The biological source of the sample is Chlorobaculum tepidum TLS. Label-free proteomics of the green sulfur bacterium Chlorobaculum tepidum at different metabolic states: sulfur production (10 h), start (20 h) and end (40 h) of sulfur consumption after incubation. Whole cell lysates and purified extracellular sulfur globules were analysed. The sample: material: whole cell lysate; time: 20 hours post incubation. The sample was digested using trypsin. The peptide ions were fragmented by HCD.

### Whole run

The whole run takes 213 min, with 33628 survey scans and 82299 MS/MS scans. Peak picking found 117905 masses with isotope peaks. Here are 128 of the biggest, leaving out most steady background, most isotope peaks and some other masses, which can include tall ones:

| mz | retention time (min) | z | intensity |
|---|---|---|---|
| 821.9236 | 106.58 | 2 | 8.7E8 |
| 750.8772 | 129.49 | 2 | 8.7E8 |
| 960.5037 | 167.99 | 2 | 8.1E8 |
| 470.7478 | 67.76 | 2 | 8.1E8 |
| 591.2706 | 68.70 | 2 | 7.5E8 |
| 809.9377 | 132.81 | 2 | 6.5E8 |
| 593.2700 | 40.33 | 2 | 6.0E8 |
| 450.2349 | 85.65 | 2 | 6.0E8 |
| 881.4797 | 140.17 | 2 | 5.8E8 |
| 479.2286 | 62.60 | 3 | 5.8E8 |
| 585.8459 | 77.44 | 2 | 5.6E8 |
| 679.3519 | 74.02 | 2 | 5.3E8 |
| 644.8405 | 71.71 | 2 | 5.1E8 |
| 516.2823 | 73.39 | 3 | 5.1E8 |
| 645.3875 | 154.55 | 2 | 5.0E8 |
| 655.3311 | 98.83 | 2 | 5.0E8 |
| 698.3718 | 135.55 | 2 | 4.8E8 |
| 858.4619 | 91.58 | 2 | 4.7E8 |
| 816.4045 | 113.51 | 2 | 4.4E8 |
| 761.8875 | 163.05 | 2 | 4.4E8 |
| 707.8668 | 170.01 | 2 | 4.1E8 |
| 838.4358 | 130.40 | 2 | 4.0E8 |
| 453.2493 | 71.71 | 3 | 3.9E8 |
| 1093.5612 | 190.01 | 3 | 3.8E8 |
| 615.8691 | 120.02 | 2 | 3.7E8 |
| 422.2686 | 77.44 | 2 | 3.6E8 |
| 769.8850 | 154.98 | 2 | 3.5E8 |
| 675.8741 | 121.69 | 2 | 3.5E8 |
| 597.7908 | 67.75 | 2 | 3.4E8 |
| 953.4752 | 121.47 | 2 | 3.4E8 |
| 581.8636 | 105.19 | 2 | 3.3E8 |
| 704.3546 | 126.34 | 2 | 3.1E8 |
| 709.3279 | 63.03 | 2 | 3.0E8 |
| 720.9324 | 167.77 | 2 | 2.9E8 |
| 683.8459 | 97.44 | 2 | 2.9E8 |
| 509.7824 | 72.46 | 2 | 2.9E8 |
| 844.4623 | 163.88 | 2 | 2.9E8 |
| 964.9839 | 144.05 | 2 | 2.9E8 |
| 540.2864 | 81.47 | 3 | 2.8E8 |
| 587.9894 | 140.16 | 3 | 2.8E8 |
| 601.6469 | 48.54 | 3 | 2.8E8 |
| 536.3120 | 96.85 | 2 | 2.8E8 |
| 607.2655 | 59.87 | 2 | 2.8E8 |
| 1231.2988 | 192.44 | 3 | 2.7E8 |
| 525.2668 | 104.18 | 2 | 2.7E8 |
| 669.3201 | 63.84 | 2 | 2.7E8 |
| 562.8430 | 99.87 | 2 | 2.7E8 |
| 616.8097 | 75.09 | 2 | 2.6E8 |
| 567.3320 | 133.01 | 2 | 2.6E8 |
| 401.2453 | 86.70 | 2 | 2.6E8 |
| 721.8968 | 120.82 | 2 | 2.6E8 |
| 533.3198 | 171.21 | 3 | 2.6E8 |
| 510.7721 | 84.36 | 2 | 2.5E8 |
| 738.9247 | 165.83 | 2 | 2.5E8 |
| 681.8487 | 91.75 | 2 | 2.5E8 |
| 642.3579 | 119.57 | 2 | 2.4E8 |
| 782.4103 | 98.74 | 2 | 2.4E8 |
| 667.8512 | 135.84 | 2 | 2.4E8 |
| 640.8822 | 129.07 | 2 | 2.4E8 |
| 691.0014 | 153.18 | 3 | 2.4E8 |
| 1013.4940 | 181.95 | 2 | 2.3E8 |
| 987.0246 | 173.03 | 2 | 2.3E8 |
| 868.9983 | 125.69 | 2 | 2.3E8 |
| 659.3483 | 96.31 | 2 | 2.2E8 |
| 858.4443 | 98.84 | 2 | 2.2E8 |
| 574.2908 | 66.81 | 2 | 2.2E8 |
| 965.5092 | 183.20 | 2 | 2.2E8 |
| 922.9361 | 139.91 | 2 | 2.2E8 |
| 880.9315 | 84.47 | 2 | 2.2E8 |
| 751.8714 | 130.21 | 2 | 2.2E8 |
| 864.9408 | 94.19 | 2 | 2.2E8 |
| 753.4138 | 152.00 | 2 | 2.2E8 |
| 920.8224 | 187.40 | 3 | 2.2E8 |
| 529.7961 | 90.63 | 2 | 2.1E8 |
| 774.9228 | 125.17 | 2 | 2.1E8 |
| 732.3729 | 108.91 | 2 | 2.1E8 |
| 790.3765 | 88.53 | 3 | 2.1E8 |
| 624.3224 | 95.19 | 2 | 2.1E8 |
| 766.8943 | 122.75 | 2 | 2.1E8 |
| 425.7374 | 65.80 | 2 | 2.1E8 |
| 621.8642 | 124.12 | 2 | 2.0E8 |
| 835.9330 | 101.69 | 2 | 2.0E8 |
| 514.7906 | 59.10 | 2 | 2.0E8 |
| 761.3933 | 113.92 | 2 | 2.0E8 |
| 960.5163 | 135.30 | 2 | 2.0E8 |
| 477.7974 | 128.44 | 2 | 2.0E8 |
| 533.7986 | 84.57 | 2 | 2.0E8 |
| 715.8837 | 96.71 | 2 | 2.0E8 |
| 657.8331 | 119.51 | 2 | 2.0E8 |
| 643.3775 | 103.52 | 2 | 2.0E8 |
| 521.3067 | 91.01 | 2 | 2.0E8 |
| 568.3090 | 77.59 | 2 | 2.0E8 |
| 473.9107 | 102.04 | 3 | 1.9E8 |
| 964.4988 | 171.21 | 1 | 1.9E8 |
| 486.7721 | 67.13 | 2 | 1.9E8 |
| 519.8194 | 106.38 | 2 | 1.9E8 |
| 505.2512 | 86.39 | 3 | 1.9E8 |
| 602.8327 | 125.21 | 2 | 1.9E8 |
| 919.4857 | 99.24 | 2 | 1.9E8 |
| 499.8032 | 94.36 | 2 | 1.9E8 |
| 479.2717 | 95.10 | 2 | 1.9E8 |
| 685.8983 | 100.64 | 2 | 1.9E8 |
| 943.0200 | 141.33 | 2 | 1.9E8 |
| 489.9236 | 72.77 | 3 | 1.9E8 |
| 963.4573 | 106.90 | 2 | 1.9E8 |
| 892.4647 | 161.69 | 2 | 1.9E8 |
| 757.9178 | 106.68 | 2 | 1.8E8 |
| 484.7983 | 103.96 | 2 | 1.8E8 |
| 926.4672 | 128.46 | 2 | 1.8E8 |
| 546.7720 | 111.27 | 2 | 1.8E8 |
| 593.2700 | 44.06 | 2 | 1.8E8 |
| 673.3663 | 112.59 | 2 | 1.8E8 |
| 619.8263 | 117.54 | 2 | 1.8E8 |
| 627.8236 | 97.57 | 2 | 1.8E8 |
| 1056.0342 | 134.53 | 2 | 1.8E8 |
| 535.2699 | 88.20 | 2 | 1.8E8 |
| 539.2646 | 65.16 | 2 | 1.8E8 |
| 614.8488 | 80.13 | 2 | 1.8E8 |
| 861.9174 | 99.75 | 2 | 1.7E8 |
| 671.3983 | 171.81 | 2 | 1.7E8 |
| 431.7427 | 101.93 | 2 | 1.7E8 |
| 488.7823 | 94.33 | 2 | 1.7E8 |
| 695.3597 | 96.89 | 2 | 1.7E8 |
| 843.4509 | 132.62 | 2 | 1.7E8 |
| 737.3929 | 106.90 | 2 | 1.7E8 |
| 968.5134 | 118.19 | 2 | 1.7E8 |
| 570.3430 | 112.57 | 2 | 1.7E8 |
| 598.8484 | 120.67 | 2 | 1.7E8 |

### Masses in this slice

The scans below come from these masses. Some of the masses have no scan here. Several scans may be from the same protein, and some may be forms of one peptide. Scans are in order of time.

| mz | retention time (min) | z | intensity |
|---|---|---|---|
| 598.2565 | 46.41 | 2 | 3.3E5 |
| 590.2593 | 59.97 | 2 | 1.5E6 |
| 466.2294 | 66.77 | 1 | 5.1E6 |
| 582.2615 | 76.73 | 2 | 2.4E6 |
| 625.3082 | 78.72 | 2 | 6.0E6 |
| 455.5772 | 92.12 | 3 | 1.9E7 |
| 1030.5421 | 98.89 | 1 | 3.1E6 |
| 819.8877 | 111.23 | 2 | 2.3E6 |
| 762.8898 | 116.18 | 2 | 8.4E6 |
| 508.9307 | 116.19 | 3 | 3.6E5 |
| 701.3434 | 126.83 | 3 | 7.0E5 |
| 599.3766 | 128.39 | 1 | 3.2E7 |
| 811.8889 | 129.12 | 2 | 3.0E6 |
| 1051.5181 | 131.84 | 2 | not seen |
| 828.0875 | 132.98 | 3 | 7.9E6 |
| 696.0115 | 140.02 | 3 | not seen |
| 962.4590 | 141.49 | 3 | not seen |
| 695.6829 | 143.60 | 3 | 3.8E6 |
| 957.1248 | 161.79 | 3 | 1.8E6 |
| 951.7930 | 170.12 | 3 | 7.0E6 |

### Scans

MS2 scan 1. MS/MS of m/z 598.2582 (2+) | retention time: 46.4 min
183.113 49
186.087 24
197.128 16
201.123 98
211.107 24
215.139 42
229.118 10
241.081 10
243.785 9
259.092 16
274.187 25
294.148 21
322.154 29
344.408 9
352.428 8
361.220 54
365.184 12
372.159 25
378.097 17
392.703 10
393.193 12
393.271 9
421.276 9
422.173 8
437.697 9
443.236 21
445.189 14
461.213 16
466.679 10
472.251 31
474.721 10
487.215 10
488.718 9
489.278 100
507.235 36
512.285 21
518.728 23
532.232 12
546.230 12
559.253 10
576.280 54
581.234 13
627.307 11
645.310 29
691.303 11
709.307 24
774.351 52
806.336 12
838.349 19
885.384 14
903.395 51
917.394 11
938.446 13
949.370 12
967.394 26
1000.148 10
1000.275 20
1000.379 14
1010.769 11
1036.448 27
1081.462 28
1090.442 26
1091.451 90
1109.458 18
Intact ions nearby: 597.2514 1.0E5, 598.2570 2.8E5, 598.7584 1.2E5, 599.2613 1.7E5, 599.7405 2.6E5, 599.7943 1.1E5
Likeliest peptide: EVEEW(ox)NAM(ox)R
Confidence: highly likely
Marked peaks: a2 = 201.12; y6-CH4SO = 774.35; y7-CH4SO = 903.40; y4 = 507.24; y2 = 322.15; y5-CH4SO = 645.31; y7 = 967.39; y5 = 709.31; b2-H2O = 211.11; y4-CH4SO = 443.24; y6 = 838.35; y3 = 393.19; y7-H2O = 949.37; b2 = 229.12

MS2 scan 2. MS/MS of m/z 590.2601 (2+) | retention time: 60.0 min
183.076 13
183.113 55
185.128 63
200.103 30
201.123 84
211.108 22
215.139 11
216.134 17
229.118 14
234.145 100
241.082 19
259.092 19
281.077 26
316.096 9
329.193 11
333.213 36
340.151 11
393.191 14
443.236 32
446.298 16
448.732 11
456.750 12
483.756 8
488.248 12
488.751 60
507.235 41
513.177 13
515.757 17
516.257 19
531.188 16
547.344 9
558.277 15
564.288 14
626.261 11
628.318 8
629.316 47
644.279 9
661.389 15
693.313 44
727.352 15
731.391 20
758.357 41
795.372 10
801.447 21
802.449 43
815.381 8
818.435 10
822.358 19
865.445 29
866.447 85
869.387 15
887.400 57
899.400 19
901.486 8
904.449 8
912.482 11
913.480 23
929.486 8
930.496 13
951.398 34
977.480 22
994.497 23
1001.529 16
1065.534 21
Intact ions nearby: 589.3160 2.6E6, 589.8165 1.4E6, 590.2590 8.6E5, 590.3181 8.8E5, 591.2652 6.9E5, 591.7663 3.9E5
Relative to scan 1, this peptide measures about 16.00 Da lighter. Recurring here: that scan's b2, y3 and y4. Shifted by that mass: that scan's y5 to 693.31, y6 to 822.36, y7 to 951.40.
Likeliest peptide: EVEEWNAM(ox)R
Confidence: almost certain
Marked peaks: a2 = 201.12; y7-CH4SO = 887.40; y5-CH4SO = 629.32; y5 = 693.31; y4 = 507.24; y6-CH4SO = 758.36; y7 = 951.40; y4-CH4SO = 443.24; b2-H2O = 211.11; y6 = 822.36; b2 = 229.12; y3 = 393.19; b3-H2O = 340.15; y3-CH4SO = 329.19
Probably co-isolated: IAQGM(ox)NTLVSK, charge 2, m/z 589.32; its peaks: b2 = 185.13; y2 = 234.15; y3 = 333.21; y4 = 446.30; y5 = 547.34; y6 = 661.39; y8 = 865.45

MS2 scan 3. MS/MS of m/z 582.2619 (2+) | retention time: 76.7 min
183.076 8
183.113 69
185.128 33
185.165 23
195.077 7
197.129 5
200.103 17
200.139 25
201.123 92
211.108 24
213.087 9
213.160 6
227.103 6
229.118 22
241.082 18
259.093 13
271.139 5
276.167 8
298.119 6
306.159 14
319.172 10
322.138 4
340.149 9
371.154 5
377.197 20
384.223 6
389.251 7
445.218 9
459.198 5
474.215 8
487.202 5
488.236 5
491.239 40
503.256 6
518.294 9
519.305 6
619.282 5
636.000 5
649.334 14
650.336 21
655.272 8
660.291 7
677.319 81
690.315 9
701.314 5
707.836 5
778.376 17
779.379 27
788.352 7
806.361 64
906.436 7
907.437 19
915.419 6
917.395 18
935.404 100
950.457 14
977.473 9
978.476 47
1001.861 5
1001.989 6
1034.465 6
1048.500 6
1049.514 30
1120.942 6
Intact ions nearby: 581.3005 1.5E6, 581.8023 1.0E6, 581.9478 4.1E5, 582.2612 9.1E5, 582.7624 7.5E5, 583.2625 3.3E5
Relative to scan 2, this peptide measures about 16.00 Da lighter. Recurring here: scan 2's b2. Moved by the same mass: that scan's y3 to 377.20, y4 to 491.24, y5 to 677.32, y6 to 806.36, y7 to 935.40.
Likeliest peptide: EVEEWNAMR
Confidence: almost certain
Marked peaks: y7 = 935.40; a2 = 201.12; y5 = 677.32; y6 = 806.36; y4 = 491.24; b2-H2O = 211.11; b2 = 229.12; y3 = 377.20; int. EE-H2O = 241.08; y7-H2O = 917.40; y2 = 306.16; int. EE = 259.09; b3-H2O = 340.15; b5-H2O = 655.27; y4-NH3 = 474.22; y6-H2O = 788.35; y5-NH3 = 660.29; y8 = 1034.47; b4 = 487.20; y7-H2O^2 = 459.20
Probably co-isolated: IAAQEMELTR, charge 2, m/z 581.30; its peaks: b2 = 185.13; y2 = 276.17; b4 = 384.22; y3 = 389.25; y4 = 518.29; y5 = 649.33; y6 = 778.38; y7 = 906.44; y8 = 977.47

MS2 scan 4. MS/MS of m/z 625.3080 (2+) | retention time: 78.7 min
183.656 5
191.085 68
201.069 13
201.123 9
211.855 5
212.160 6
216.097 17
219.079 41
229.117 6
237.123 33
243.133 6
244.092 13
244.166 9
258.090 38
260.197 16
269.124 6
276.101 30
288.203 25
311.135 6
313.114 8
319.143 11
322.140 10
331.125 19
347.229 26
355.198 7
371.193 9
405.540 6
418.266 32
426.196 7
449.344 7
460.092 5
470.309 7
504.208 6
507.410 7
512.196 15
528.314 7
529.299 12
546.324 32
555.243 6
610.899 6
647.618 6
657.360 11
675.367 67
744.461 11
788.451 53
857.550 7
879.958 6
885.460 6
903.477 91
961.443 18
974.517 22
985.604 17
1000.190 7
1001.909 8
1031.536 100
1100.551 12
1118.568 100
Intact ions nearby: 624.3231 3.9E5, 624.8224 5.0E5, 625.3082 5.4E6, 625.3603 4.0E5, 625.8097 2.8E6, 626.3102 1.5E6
Likeliest peptide: MSGADLEQASLK
Confidence: almost certain
Marked peaks: y10 = 1031.54; y11 = 1118.57; y8 = 903.48; a2 = 191.09; y6 = 675.37; y7 = 788.45; b2 = 219.08; b3-H2O = 258.09; y4 = 418.27; y5 = 546.32; b3 = 276.10; y3 = 347.23; y9 = 974.52; int. SGAD = 331.13; int. SGA = 216.10; y2 = 260.20; int. GAD = 244.09; b2-H2O = 201.07; y11-H2O = 1100.55; y5-NH3 = 529.30; y6-H2O = 657.36; int. SL = 201.12; int. LEQ = 371.19; y5-H2O = 528.31; y8-H2O = 885.46; int. DL = 229.12; int. LE = 243.13

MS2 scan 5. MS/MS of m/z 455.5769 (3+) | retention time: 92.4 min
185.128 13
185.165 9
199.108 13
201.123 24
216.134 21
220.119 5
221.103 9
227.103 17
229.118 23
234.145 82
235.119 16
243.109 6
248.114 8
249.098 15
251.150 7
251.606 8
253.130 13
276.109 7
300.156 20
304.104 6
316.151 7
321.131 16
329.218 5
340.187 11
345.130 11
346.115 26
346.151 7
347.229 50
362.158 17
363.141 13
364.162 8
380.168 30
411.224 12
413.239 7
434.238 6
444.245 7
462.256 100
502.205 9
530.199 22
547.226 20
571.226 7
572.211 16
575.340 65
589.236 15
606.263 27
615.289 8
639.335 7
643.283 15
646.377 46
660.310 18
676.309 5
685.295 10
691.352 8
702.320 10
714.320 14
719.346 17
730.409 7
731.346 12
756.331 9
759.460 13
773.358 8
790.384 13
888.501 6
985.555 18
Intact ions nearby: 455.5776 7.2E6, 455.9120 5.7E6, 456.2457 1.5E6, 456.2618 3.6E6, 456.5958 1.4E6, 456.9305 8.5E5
Likeliest peptide: NQHPELAIDLSK
Confidence: almost certain
Marked peaks: y4 = 462.26; y2 = 234.15; y5 = 575.34; y3 = 347.23; y6 = 646.38; b3 = 380.17; b5 = 606.26; int. LS = 201.12; int. ID = 229.12; y2-H2O = 216.13; int. AID = 300.16; y9 = 985.56; int. PE = 227.10; b3-H2O = 362.16; b6 = 719.35; int. HP = 235.12; b5-NH3 = 589.24; b7 = 790.38; int. PE-CO = 199.11; y7 = 759.46; b3-NH3 = 363.14; int. LA = 185.13; int. PELA = 411.22; int. PEL = 340.19; b6-NH3 = 702.32; int. HPE = 364.16; b7-NH3 = 773.36; a6 = 691.35; int. PELAID = 639.34; int. DLS = 316.15; int. LAID = 413.24; int. HPE-H2O = 346.15; y4-H2O = 444.25; y8 = 888.50; b2 = 243.11; y3-H2O = 329.22

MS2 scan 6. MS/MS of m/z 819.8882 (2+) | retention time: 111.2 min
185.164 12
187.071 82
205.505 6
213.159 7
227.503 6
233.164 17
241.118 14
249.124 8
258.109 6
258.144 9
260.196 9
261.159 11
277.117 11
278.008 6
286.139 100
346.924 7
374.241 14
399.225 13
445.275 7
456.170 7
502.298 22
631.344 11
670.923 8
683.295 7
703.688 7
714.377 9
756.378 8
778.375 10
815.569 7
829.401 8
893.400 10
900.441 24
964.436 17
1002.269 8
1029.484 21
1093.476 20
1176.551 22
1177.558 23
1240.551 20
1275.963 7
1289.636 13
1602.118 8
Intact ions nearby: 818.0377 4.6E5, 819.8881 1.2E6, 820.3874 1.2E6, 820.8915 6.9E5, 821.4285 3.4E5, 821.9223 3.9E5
Likeliest peptide: DAVLFEADM(ox)EGANLK
Confidence: almost certain
Marked peaks: b3 = 286.14; b2 = 187.07; y9-CH4SO = 900.44; y11-CH4SO isotope = 1177.56; y11-CH4SO = 1176.55; y5 = 502.30; y10-CH4SO = 1029.48; y11 = 1240.55; y10 = 1093.48; y9 = 964.44; int. LF-CO = 233.16; y3 = 374.24; y12-CH4SO = 1289.64; b4 = 399.23; int. VL-CO = 185.16; int. LF = 261.16; y6 = 631.34; int. FE = 277.12; y7 = 778.38; y8 = 893.40; a3 = 258.14; y7-CH4SO = 714.38; y2 = 260.20; int. FE-CO = 249.12; y8-CH4SO = 829.40; int. VL = 213.16; y4 = 445.28; int. EGA = 258.11

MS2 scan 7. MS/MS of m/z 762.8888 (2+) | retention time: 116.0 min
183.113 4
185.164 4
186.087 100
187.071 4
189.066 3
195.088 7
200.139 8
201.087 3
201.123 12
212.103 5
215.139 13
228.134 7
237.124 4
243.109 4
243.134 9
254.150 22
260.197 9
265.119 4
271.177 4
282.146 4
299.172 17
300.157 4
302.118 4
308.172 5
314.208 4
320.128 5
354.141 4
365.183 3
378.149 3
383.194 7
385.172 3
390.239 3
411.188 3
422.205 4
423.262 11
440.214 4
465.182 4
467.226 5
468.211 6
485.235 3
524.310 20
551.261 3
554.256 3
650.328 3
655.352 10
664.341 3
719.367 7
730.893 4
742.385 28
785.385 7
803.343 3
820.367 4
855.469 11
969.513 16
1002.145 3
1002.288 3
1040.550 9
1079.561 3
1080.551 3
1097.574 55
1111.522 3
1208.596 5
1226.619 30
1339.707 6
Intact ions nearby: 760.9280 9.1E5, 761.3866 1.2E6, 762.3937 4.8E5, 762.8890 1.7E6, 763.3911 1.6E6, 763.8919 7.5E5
Likeliest peptide: ANLEGANLSMTYLK
Confidence: almost certain
Marked peaks: b2 = 186.09; y10 = 1097.57; y11 = 1226.62; y6 = 742.39; y4 = 524.31; b3 = 299.17; y8 = 969.51; int. LE-CO = 215.14; int. LS = 201.12; y7 = 855.47; y3 = 423.26; y5 = 655.35; y9 = 1040.55; int. LE = 243.13; y2 = 260.20; int. NL-CO = 200.14; int. NL = 228.13; y12 = 1339.71; b5-NH3 = 468.21; b5-H2O = 467.23; int. SMT = 320.13; y11-H2O = 1208.60; int. GAN = 243.11; int. SMT-H2O = 302.12; int. TY-CO = 237.12; int. LEG = 300.16; b3-NH3 = 282.15; int. TY = 265.12; a3 = 271.18; int. LS-H2O = 183.11; int. EG = 187.07; y10-H2O = 1079.56; b5 = 485.24; b4-NH3 = 411.19; y10-NH3 = 1080.55

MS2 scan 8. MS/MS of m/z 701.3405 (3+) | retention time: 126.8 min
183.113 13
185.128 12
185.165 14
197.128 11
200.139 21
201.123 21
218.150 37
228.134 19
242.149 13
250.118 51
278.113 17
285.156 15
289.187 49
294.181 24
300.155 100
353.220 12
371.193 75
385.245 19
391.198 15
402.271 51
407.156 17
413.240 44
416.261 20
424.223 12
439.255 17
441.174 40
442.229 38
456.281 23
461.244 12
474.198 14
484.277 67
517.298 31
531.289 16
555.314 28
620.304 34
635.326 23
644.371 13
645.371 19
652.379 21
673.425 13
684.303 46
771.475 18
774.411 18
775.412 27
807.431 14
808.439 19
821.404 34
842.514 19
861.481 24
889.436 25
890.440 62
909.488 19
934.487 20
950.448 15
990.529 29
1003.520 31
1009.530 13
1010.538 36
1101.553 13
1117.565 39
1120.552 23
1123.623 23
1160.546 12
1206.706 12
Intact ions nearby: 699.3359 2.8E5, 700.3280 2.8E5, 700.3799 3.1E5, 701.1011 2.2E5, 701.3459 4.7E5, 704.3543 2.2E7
Likeliest peptide: no peptide assigned

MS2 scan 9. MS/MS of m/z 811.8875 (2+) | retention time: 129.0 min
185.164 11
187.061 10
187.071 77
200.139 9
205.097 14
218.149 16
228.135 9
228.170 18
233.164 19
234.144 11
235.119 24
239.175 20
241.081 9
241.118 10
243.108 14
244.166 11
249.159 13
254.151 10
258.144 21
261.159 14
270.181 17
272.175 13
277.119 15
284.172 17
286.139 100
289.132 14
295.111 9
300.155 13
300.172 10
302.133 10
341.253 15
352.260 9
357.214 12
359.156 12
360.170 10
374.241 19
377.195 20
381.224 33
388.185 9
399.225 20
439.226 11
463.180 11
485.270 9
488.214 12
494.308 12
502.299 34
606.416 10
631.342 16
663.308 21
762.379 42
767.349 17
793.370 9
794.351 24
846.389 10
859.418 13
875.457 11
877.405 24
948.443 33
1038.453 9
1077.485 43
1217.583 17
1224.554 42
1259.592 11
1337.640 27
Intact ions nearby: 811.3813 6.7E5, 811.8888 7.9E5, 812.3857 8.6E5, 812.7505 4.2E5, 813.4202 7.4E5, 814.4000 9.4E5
Against scan 6, this peptide measures about 16.00 Da lighter. Recurring here: that scan's b2, b3, b4, y3, y5 and y6. Moved by the same mass: that scan's y7 to 762.38, y8 to 877.41, y9 to 948.44, y10 to 1077.49, y11 to 1224.55.
Likeliest peptide: DAVLFEADMEGANLK
Confidence: almost certain
Marked peaks: b3 = 286.14; b2 = 187.07; y10 = 1077.49; y11 = 1224.55; y7 = 762.38; y5 = 502.30; y9 = 948.44; y12 = 1337.64; y8 = 877.41; a3 = 258.14; b4 = 399.23; y3 = 374.24; int. LF-CO = 233.16; y6 = 631.34; int. FE = 277.12; int. LF = 261.16; int. GAN = 243.11; y3-NH3 = 357.21; int. FEAD = 463.18; y5-NH3 = 485.27; int. NL = 228.14; int. NL-CO = 200.14

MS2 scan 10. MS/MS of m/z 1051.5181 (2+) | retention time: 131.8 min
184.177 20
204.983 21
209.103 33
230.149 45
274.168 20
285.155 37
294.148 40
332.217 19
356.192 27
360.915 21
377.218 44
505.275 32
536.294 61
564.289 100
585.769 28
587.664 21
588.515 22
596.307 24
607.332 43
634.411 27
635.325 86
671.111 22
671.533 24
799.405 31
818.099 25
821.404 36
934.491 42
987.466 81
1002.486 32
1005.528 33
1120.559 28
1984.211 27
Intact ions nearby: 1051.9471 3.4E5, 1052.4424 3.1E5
Likeliest peptide: AVNAAHAWLADANLNGAFM(ox)K isolated at M+1
Confidence: highly likely
Marked peaks: b6 = 564.29; b7 = 635.33; a6 = 536.29; y2-CH4SO = 230.15; y3-CH4SO = 377.22; a7 = 607.33; b9 = 934.49; y2 = 294.15; b3 = 285.16; b8 = 821.40; b10 = 1005.53; y5-CH4SO = 505.28; b11 = 1120.56; b4 = 356.19

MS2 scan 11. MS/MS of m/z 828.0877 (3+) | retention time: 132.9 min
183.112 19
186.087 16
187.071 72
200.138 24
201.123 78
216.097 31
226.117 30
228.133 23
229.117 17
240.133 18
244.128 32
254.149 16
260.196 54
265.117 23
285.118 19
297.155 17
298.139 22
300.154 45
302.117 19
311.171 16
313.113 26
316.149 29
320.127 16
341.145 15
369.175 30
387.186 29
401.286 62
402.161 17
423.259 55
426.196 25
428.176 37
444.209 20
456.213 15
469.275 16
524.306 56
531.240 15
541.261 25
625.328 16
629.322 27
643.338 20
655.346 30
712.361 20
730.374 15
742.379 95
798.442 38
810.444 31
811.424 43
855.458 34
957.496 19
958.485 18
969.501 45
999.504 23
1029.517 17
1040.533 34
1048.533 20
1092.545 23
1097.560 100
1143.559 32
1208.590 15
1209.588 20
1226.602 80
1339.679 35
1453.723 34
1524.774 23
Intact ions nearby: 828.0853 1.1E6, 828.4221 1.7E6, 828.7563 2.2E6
Against scan 7, the neutral mass is about 957.48 Da heavier. Recurring here: that scan's y5, y6, y7, y8, y9, y10, y11 and y12. Moved by the same mass: scan 7's b2 to 1143.56 (b12 here).
Likeliest peptide: ADLSGASLDKANLEGANLSMTYLK
Confidence: almost certain
Marked peaks: y10 = 1097.56; y6 = 742.38; y11 = 1226.60; int. LS = 201.12; b2 = 187.07; y4 = 524.31; y3 = 423.26; y2 = 260.20; b3 = 300.15; y8 = 969.50; y12 = 1339.68; y7 = 855.46; y13 = 1453.72; y9 = 1040.53; int. DK = 244.13; b12 = 1143.56; int. SGA = 216.10; y5 = 655.35; b4-H2O = 369.18; b4 = 387.19; int. DLS = 316.15; b5-H2O = 426.20; int. KA = 200.14; y14 = 1524.77; int. TY = 265.12; int. NL = 228.13; int. DLS-H2O = 298.14; y20^2 = 1048.53; y11-NH3 = 1209.59; b5 = 444.21; int. SMT-H2O = 302.12; int. LS-H2O = 183.11; b10 = 958.49; b11 = 1029.52; int. DL = 229.12; int. AN = 186.09; int. SMT = 320.13; y11-H2O = 1208.59

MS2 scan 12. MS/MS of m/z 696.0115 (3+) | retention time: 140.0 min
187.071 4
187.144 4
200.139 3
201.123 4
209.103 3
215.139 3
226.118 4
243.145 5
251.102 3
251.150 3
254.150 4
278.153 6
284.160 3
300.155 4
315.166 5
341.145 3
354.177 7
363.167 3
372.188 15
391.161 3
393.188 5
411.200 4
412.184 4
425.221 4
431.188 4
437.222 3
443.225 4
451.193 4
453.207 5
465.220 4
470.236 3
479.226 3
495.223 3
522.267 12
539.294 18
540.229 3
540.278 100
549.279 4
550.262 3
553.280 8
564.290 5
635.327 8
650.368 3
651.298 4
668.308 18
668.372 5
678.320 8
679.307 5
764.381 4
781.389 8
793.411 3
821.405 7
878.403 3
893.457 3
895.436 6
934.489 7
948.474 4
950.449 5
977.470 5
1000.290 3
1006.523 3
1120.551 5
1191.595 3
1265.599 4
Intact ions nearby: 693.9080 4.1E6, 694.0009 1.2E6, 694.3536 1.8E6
Likeliest peptide: AVNAAHAWLADANLN(deam)GAFMK
Confidence: almost certain
Marked peaks: y6 = 668.31; b7 = 635.33; y5 = 553.28; y7 = 781.39; b8 = 821.41; b9 = 934.49; y2 = 278.15; y8 = 895.44; b6 = 564.29; b11 = 1120.55; int. LAD = 300.16; y3 = 425.22; b8^2 = 411.20; int. N(deam)GAF = 391.16; y4-NH3 = 479.23; y8-NH3 = 878.40; b12 = 1191.60; a8 = 793.41

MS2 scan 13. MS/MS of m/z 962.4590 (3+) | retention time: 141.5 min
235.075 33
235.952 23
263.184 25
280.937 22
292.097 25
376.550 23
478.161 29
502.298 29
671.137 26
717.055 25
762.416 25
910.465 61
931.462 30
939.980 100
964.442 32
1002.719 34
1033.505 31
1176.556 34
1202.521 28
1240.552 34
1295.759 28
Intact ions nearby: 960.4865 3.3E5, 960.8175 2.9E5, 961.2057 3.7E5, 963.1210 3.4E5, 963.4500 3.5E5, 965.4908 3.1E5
Relative to scan 6, this peptide measures about 1246.59 Da heavier. The peaks in common include that scan's y5, y9 and y11.
Likeliest peptide: M(ox)SGADLEQASLKDAVLFEADM(ox)EGANLK
Confidence: about even
Marked peaks: y11 = 1240.55; y11-CH4SO = 1176.56; b2 = 235.08; y9 = 964.44; b5 = 478.16; y5 = 502.30; b3 = 292.10

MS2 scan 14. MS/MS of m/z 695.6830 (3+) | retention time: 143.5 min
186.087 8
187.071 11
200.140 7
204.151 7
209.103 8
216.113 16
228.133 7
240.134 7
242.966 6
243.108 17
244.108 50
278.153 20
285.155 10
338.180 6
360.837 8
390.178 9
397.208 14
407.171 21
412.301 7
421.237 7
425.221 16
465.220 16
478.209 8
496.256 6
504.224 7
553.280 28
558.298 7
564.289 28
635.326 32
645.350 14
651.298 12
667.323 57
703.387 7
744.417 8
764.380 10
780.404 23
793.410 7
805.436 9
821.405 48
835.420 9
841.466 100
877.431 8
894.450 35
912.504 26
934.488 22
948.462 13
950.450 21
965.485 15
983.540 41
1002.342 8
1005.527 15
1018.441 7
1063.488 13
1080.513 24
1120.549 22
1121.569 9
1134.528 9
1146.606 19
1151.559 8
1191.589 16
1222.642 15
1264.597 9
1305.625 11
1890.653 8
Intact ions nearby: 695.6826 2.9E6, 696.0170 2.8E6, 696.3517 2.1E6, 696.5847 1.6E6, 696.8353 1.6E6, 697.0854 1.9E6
Against scan 12, the neutral mass is about 0.99 Da lighter. Recurring here: that scan's b7, b8, b9, b11, b12, y2, y3 and y5. Shifted by that mass: that scan's y6 to 667.32, y7 to 780.40, y8 to 894.45.
Likeliest peptide: AVNAAHAWLADANLNGAFMK
Confidence: almost certain
Marked peaks: y6 = 667.32; b8 = 821.41; y8 = 894.45; b7 = 635.33; b6 = 564.29; y5 = 553.28; y10 = 1080.51; y7 = 780.40; b11 = 1120.55; b9 = 934.49; int. GAFM = 407.17; y2 = 278.15; int. NGA = 243.11; y3 = 425.22; b12 = 1191.59; y9 = 965.49; b10 = 1005.53; y10-NH3 = 1063.49; y9-NH3 = 948.46; b13 = 1305.63; int. AD = 187.07; b3 = 285.16; int. NGAF = 390.18; y11-NH3 = 1134.53; int. NA = 186.09; int. AH = 209.10; y11 = 1151.56; a8 = 793.41; int. NL-CO = 200.14; int. NL = 228.13; y4 = 496.26; b4-H2O = 338.18

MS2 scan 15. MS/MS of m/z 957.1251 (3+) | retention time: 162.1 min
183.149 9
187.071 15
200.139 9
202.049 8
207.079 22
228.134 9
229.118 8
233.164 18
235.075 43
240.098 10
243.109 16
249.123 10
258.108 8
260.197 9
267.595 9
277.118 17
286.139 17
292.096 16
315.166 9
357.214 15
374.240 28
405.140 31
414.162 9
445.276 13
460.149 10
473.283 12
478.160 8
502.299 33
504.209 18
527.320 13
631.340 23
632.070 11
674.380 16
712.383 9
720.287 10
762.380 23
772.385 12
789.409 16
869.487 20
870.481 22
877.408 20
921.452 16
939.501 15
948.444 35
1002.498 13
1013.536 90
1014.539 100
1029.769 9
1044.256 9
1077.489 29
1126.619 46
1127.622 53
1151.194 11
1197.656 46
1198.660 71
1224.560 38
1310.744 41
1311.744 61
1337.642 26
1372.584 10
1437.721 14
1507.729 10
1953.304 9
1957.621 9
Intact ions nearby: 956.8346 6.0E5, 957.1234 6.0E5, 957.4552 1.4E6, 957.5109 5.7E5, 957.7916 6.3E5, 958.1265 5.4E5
Relative to scan 6, the neutral mass is about 1230.59 Da heavier. Shared peaks include that scan's y2, y3, y4, y5 and y6.
Likeliest peptide: M(ox)SGADLEQASLKDAVLFEADMEGANLK
Confidence: almost certain
Marked peaks: b2 = 235.08; y11 = 1224.56; y9 = 948.44; y5 = 502.30; y10 = 1077.49; y3 = 374.24; y12 = 1337.64; y6 = 631.34; y7 = 762.38; a2 = 207.08; y8 = 877.41; int. DAV = 286.14; int. GAN = 243.11; b3 = 292.10; y3-NH3 = 357.21; y4 = 445.28; int. EGA-H2O = 240.10; b5-H2O = 460.15; b7 = 720.29; int. KDA = 315.17; y2 = 260.20; b5-CH4SO = 414.16; b5 = 478.16; int. EGA = 258.11

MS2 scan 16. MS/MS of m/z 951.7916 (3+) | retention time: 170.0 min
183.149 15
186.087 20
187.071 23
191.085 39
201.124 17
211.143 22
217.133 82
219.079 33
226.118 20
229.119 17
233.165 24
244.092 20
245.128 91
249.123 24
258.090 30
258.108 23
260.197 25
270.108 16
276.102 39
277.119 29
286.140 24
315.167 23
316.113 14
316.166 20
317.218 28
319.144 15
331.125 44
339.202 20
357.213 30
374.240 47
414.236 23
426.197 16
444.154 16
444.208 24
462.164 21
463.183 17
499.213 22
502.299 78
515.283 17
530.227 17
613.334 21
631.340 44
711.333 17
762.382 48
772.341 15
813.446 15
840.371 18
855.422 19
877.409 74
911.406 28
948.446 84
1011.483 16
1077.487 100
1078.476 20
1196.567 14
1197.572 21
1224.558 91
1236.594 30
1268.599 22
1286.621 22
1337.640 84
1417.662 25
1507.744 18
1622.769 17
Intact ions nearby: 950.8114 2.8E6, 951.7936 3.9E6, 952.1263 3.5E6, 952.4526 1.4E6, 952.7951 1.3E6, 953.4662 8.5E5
Against scan 15, this peptide measures about 16.00 Da lighter. Recurring here: scan 15's y5, y6, y7, y8, y9, y10, y11 and y12. Moved by the same mass: that scan's b2 to 219.08, b3 to 276.10, b5 to 462.16.
Likeliest peptide: MSGADLEQASLKDAVLFEADMEGANLK
Confidence: almost certain
Marked peaks: y10 = 1077.49; y11 = 1224.56; y12 = 1337.64; y9 = 948.45; y5 = 502.30; y8 = 877.41; y7 = 762.38; y3 = 374.24; y6 = 631.34; int. SGAD = 331.13; a2 = 191.09; b3 = 276.10; b2 = 219.08; y3-NH3 = 357.21; b3-H2O = 258.09; int. FE = 277.12; b14 = 1417.66; y2 = 260.20; int. FE-CO = 249.12; int. DAV = 286.14; int. AD = 187.07; int. EQ = 258.11; int. KDAV = 414.24; int. KDA = 315.17; y6-H2O = 613.33; b5 = 462.16; int. GAD = 244.09; int. AN = 186.09; y14 = 1507.74; int. SL = 201.12; int. FEAD = 463.18; y15 = 1622.77; int. DL = 229.12; b5-H2O = 444.15; int. EAD = 316.11
Probably co-isolated: VKEPGSAGEPLYLDVVNAVAESYQEGK, charge 3, m/z 950.48; its peaks: y6 = 711.33; y7 = 840.37; b9 = 855.42; y8 = 911.41

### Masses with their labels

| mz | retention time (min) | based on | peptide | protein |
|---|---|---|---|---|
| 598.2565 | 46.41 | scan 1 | EVEEW(ox)NAM(ox)R | Pentapeptide repeat family protein (Q8KAT8) |
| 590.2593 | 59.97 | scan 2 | EVEEWNAM(ox)R | Pentapeptide repeat family protein (Q8KAT8) |
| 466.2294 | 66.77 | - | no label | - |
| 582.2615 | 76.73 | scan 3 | EVEEWNAMR | Pentapeptide repeat family protein (Q8KAT8) |
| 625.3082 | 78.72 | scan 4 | MSGADLEQASLK | Pentapeptide repeat family protein (Q8KAT8) |
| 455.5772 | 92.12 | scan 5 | NQHPELAIDLSK | Pentapeptide repeat family protein (Q8KAT8) |
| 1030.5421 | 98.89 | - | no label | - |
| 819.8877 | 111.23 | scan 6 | DAVLFEADM(ox)EGANLK | Pentapeptide repeat family protein (Q8KAT8) |
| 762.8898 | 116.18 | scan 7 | ANLEGANLSMTYLK | Pentapeptide repeat family protein (Q8KAT8) |
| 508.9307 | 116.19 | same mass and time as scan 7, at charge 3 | ANLEGANLSMTYLK | Pentapeptide repeat family protein (Q8KAT8) |
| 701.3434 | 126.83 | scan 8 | no label | - |
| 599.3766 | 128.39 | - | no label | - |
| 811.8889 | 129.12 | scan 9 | DAVLFEADMEGANLK | Pentapeptide repeat family protein (Q8KAT8) |
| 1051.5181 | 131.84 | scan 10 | AVNAAHAWLADANLNGAFM(ox)K isolated at M+1 | Pentapeptide repeat family protein (Q8KAT8) |
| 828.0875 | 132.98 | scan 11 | ADLSGASLDKANLEGANLSMTYLK | Pentapeptide repeat family protein (Q8KAT8) |
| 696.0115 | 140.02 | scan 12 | AVNAAHAWLADANLN(deam)GAFMK | Pentapeptide repeat family protein (Q8KAT8) |
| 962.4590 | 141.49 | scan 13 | M(ox)SGADLEQASLKDAVLFEADM(ox)EGANLK (uncertain) | Pentapeptide repeat family protein (Q8KAT8), if the peptide is right |
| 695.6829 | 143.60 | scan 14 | AVNAAHAWLADANLNGAFMK | Pentapeptide repeat family protein (Q8KAT8) |
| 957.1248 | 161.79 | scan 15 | M(ox)SGADLEQASLKDAVLFEADMEGANLK | Pentapeptide repeat family protein (Q8KAT8) |
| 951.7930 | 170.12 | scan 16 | MSGADLEQASLKDAVLFEADMEGANLK | Pentapeptide repeat family protein (Q8KAT8) |

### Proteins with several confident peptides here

- Scans 1, 2, 3, 4, 5, 6, 7, 9, 10, 11, 12, 14, 15 and 16: 8 peptides of Pentapeptide repeat family protein (CT2067, Q8KAT8). These scans cover residues 46-57, 78-101, 107-126, 145-171 and 259-267 of its 439 residues. Scan 13 may belong here too.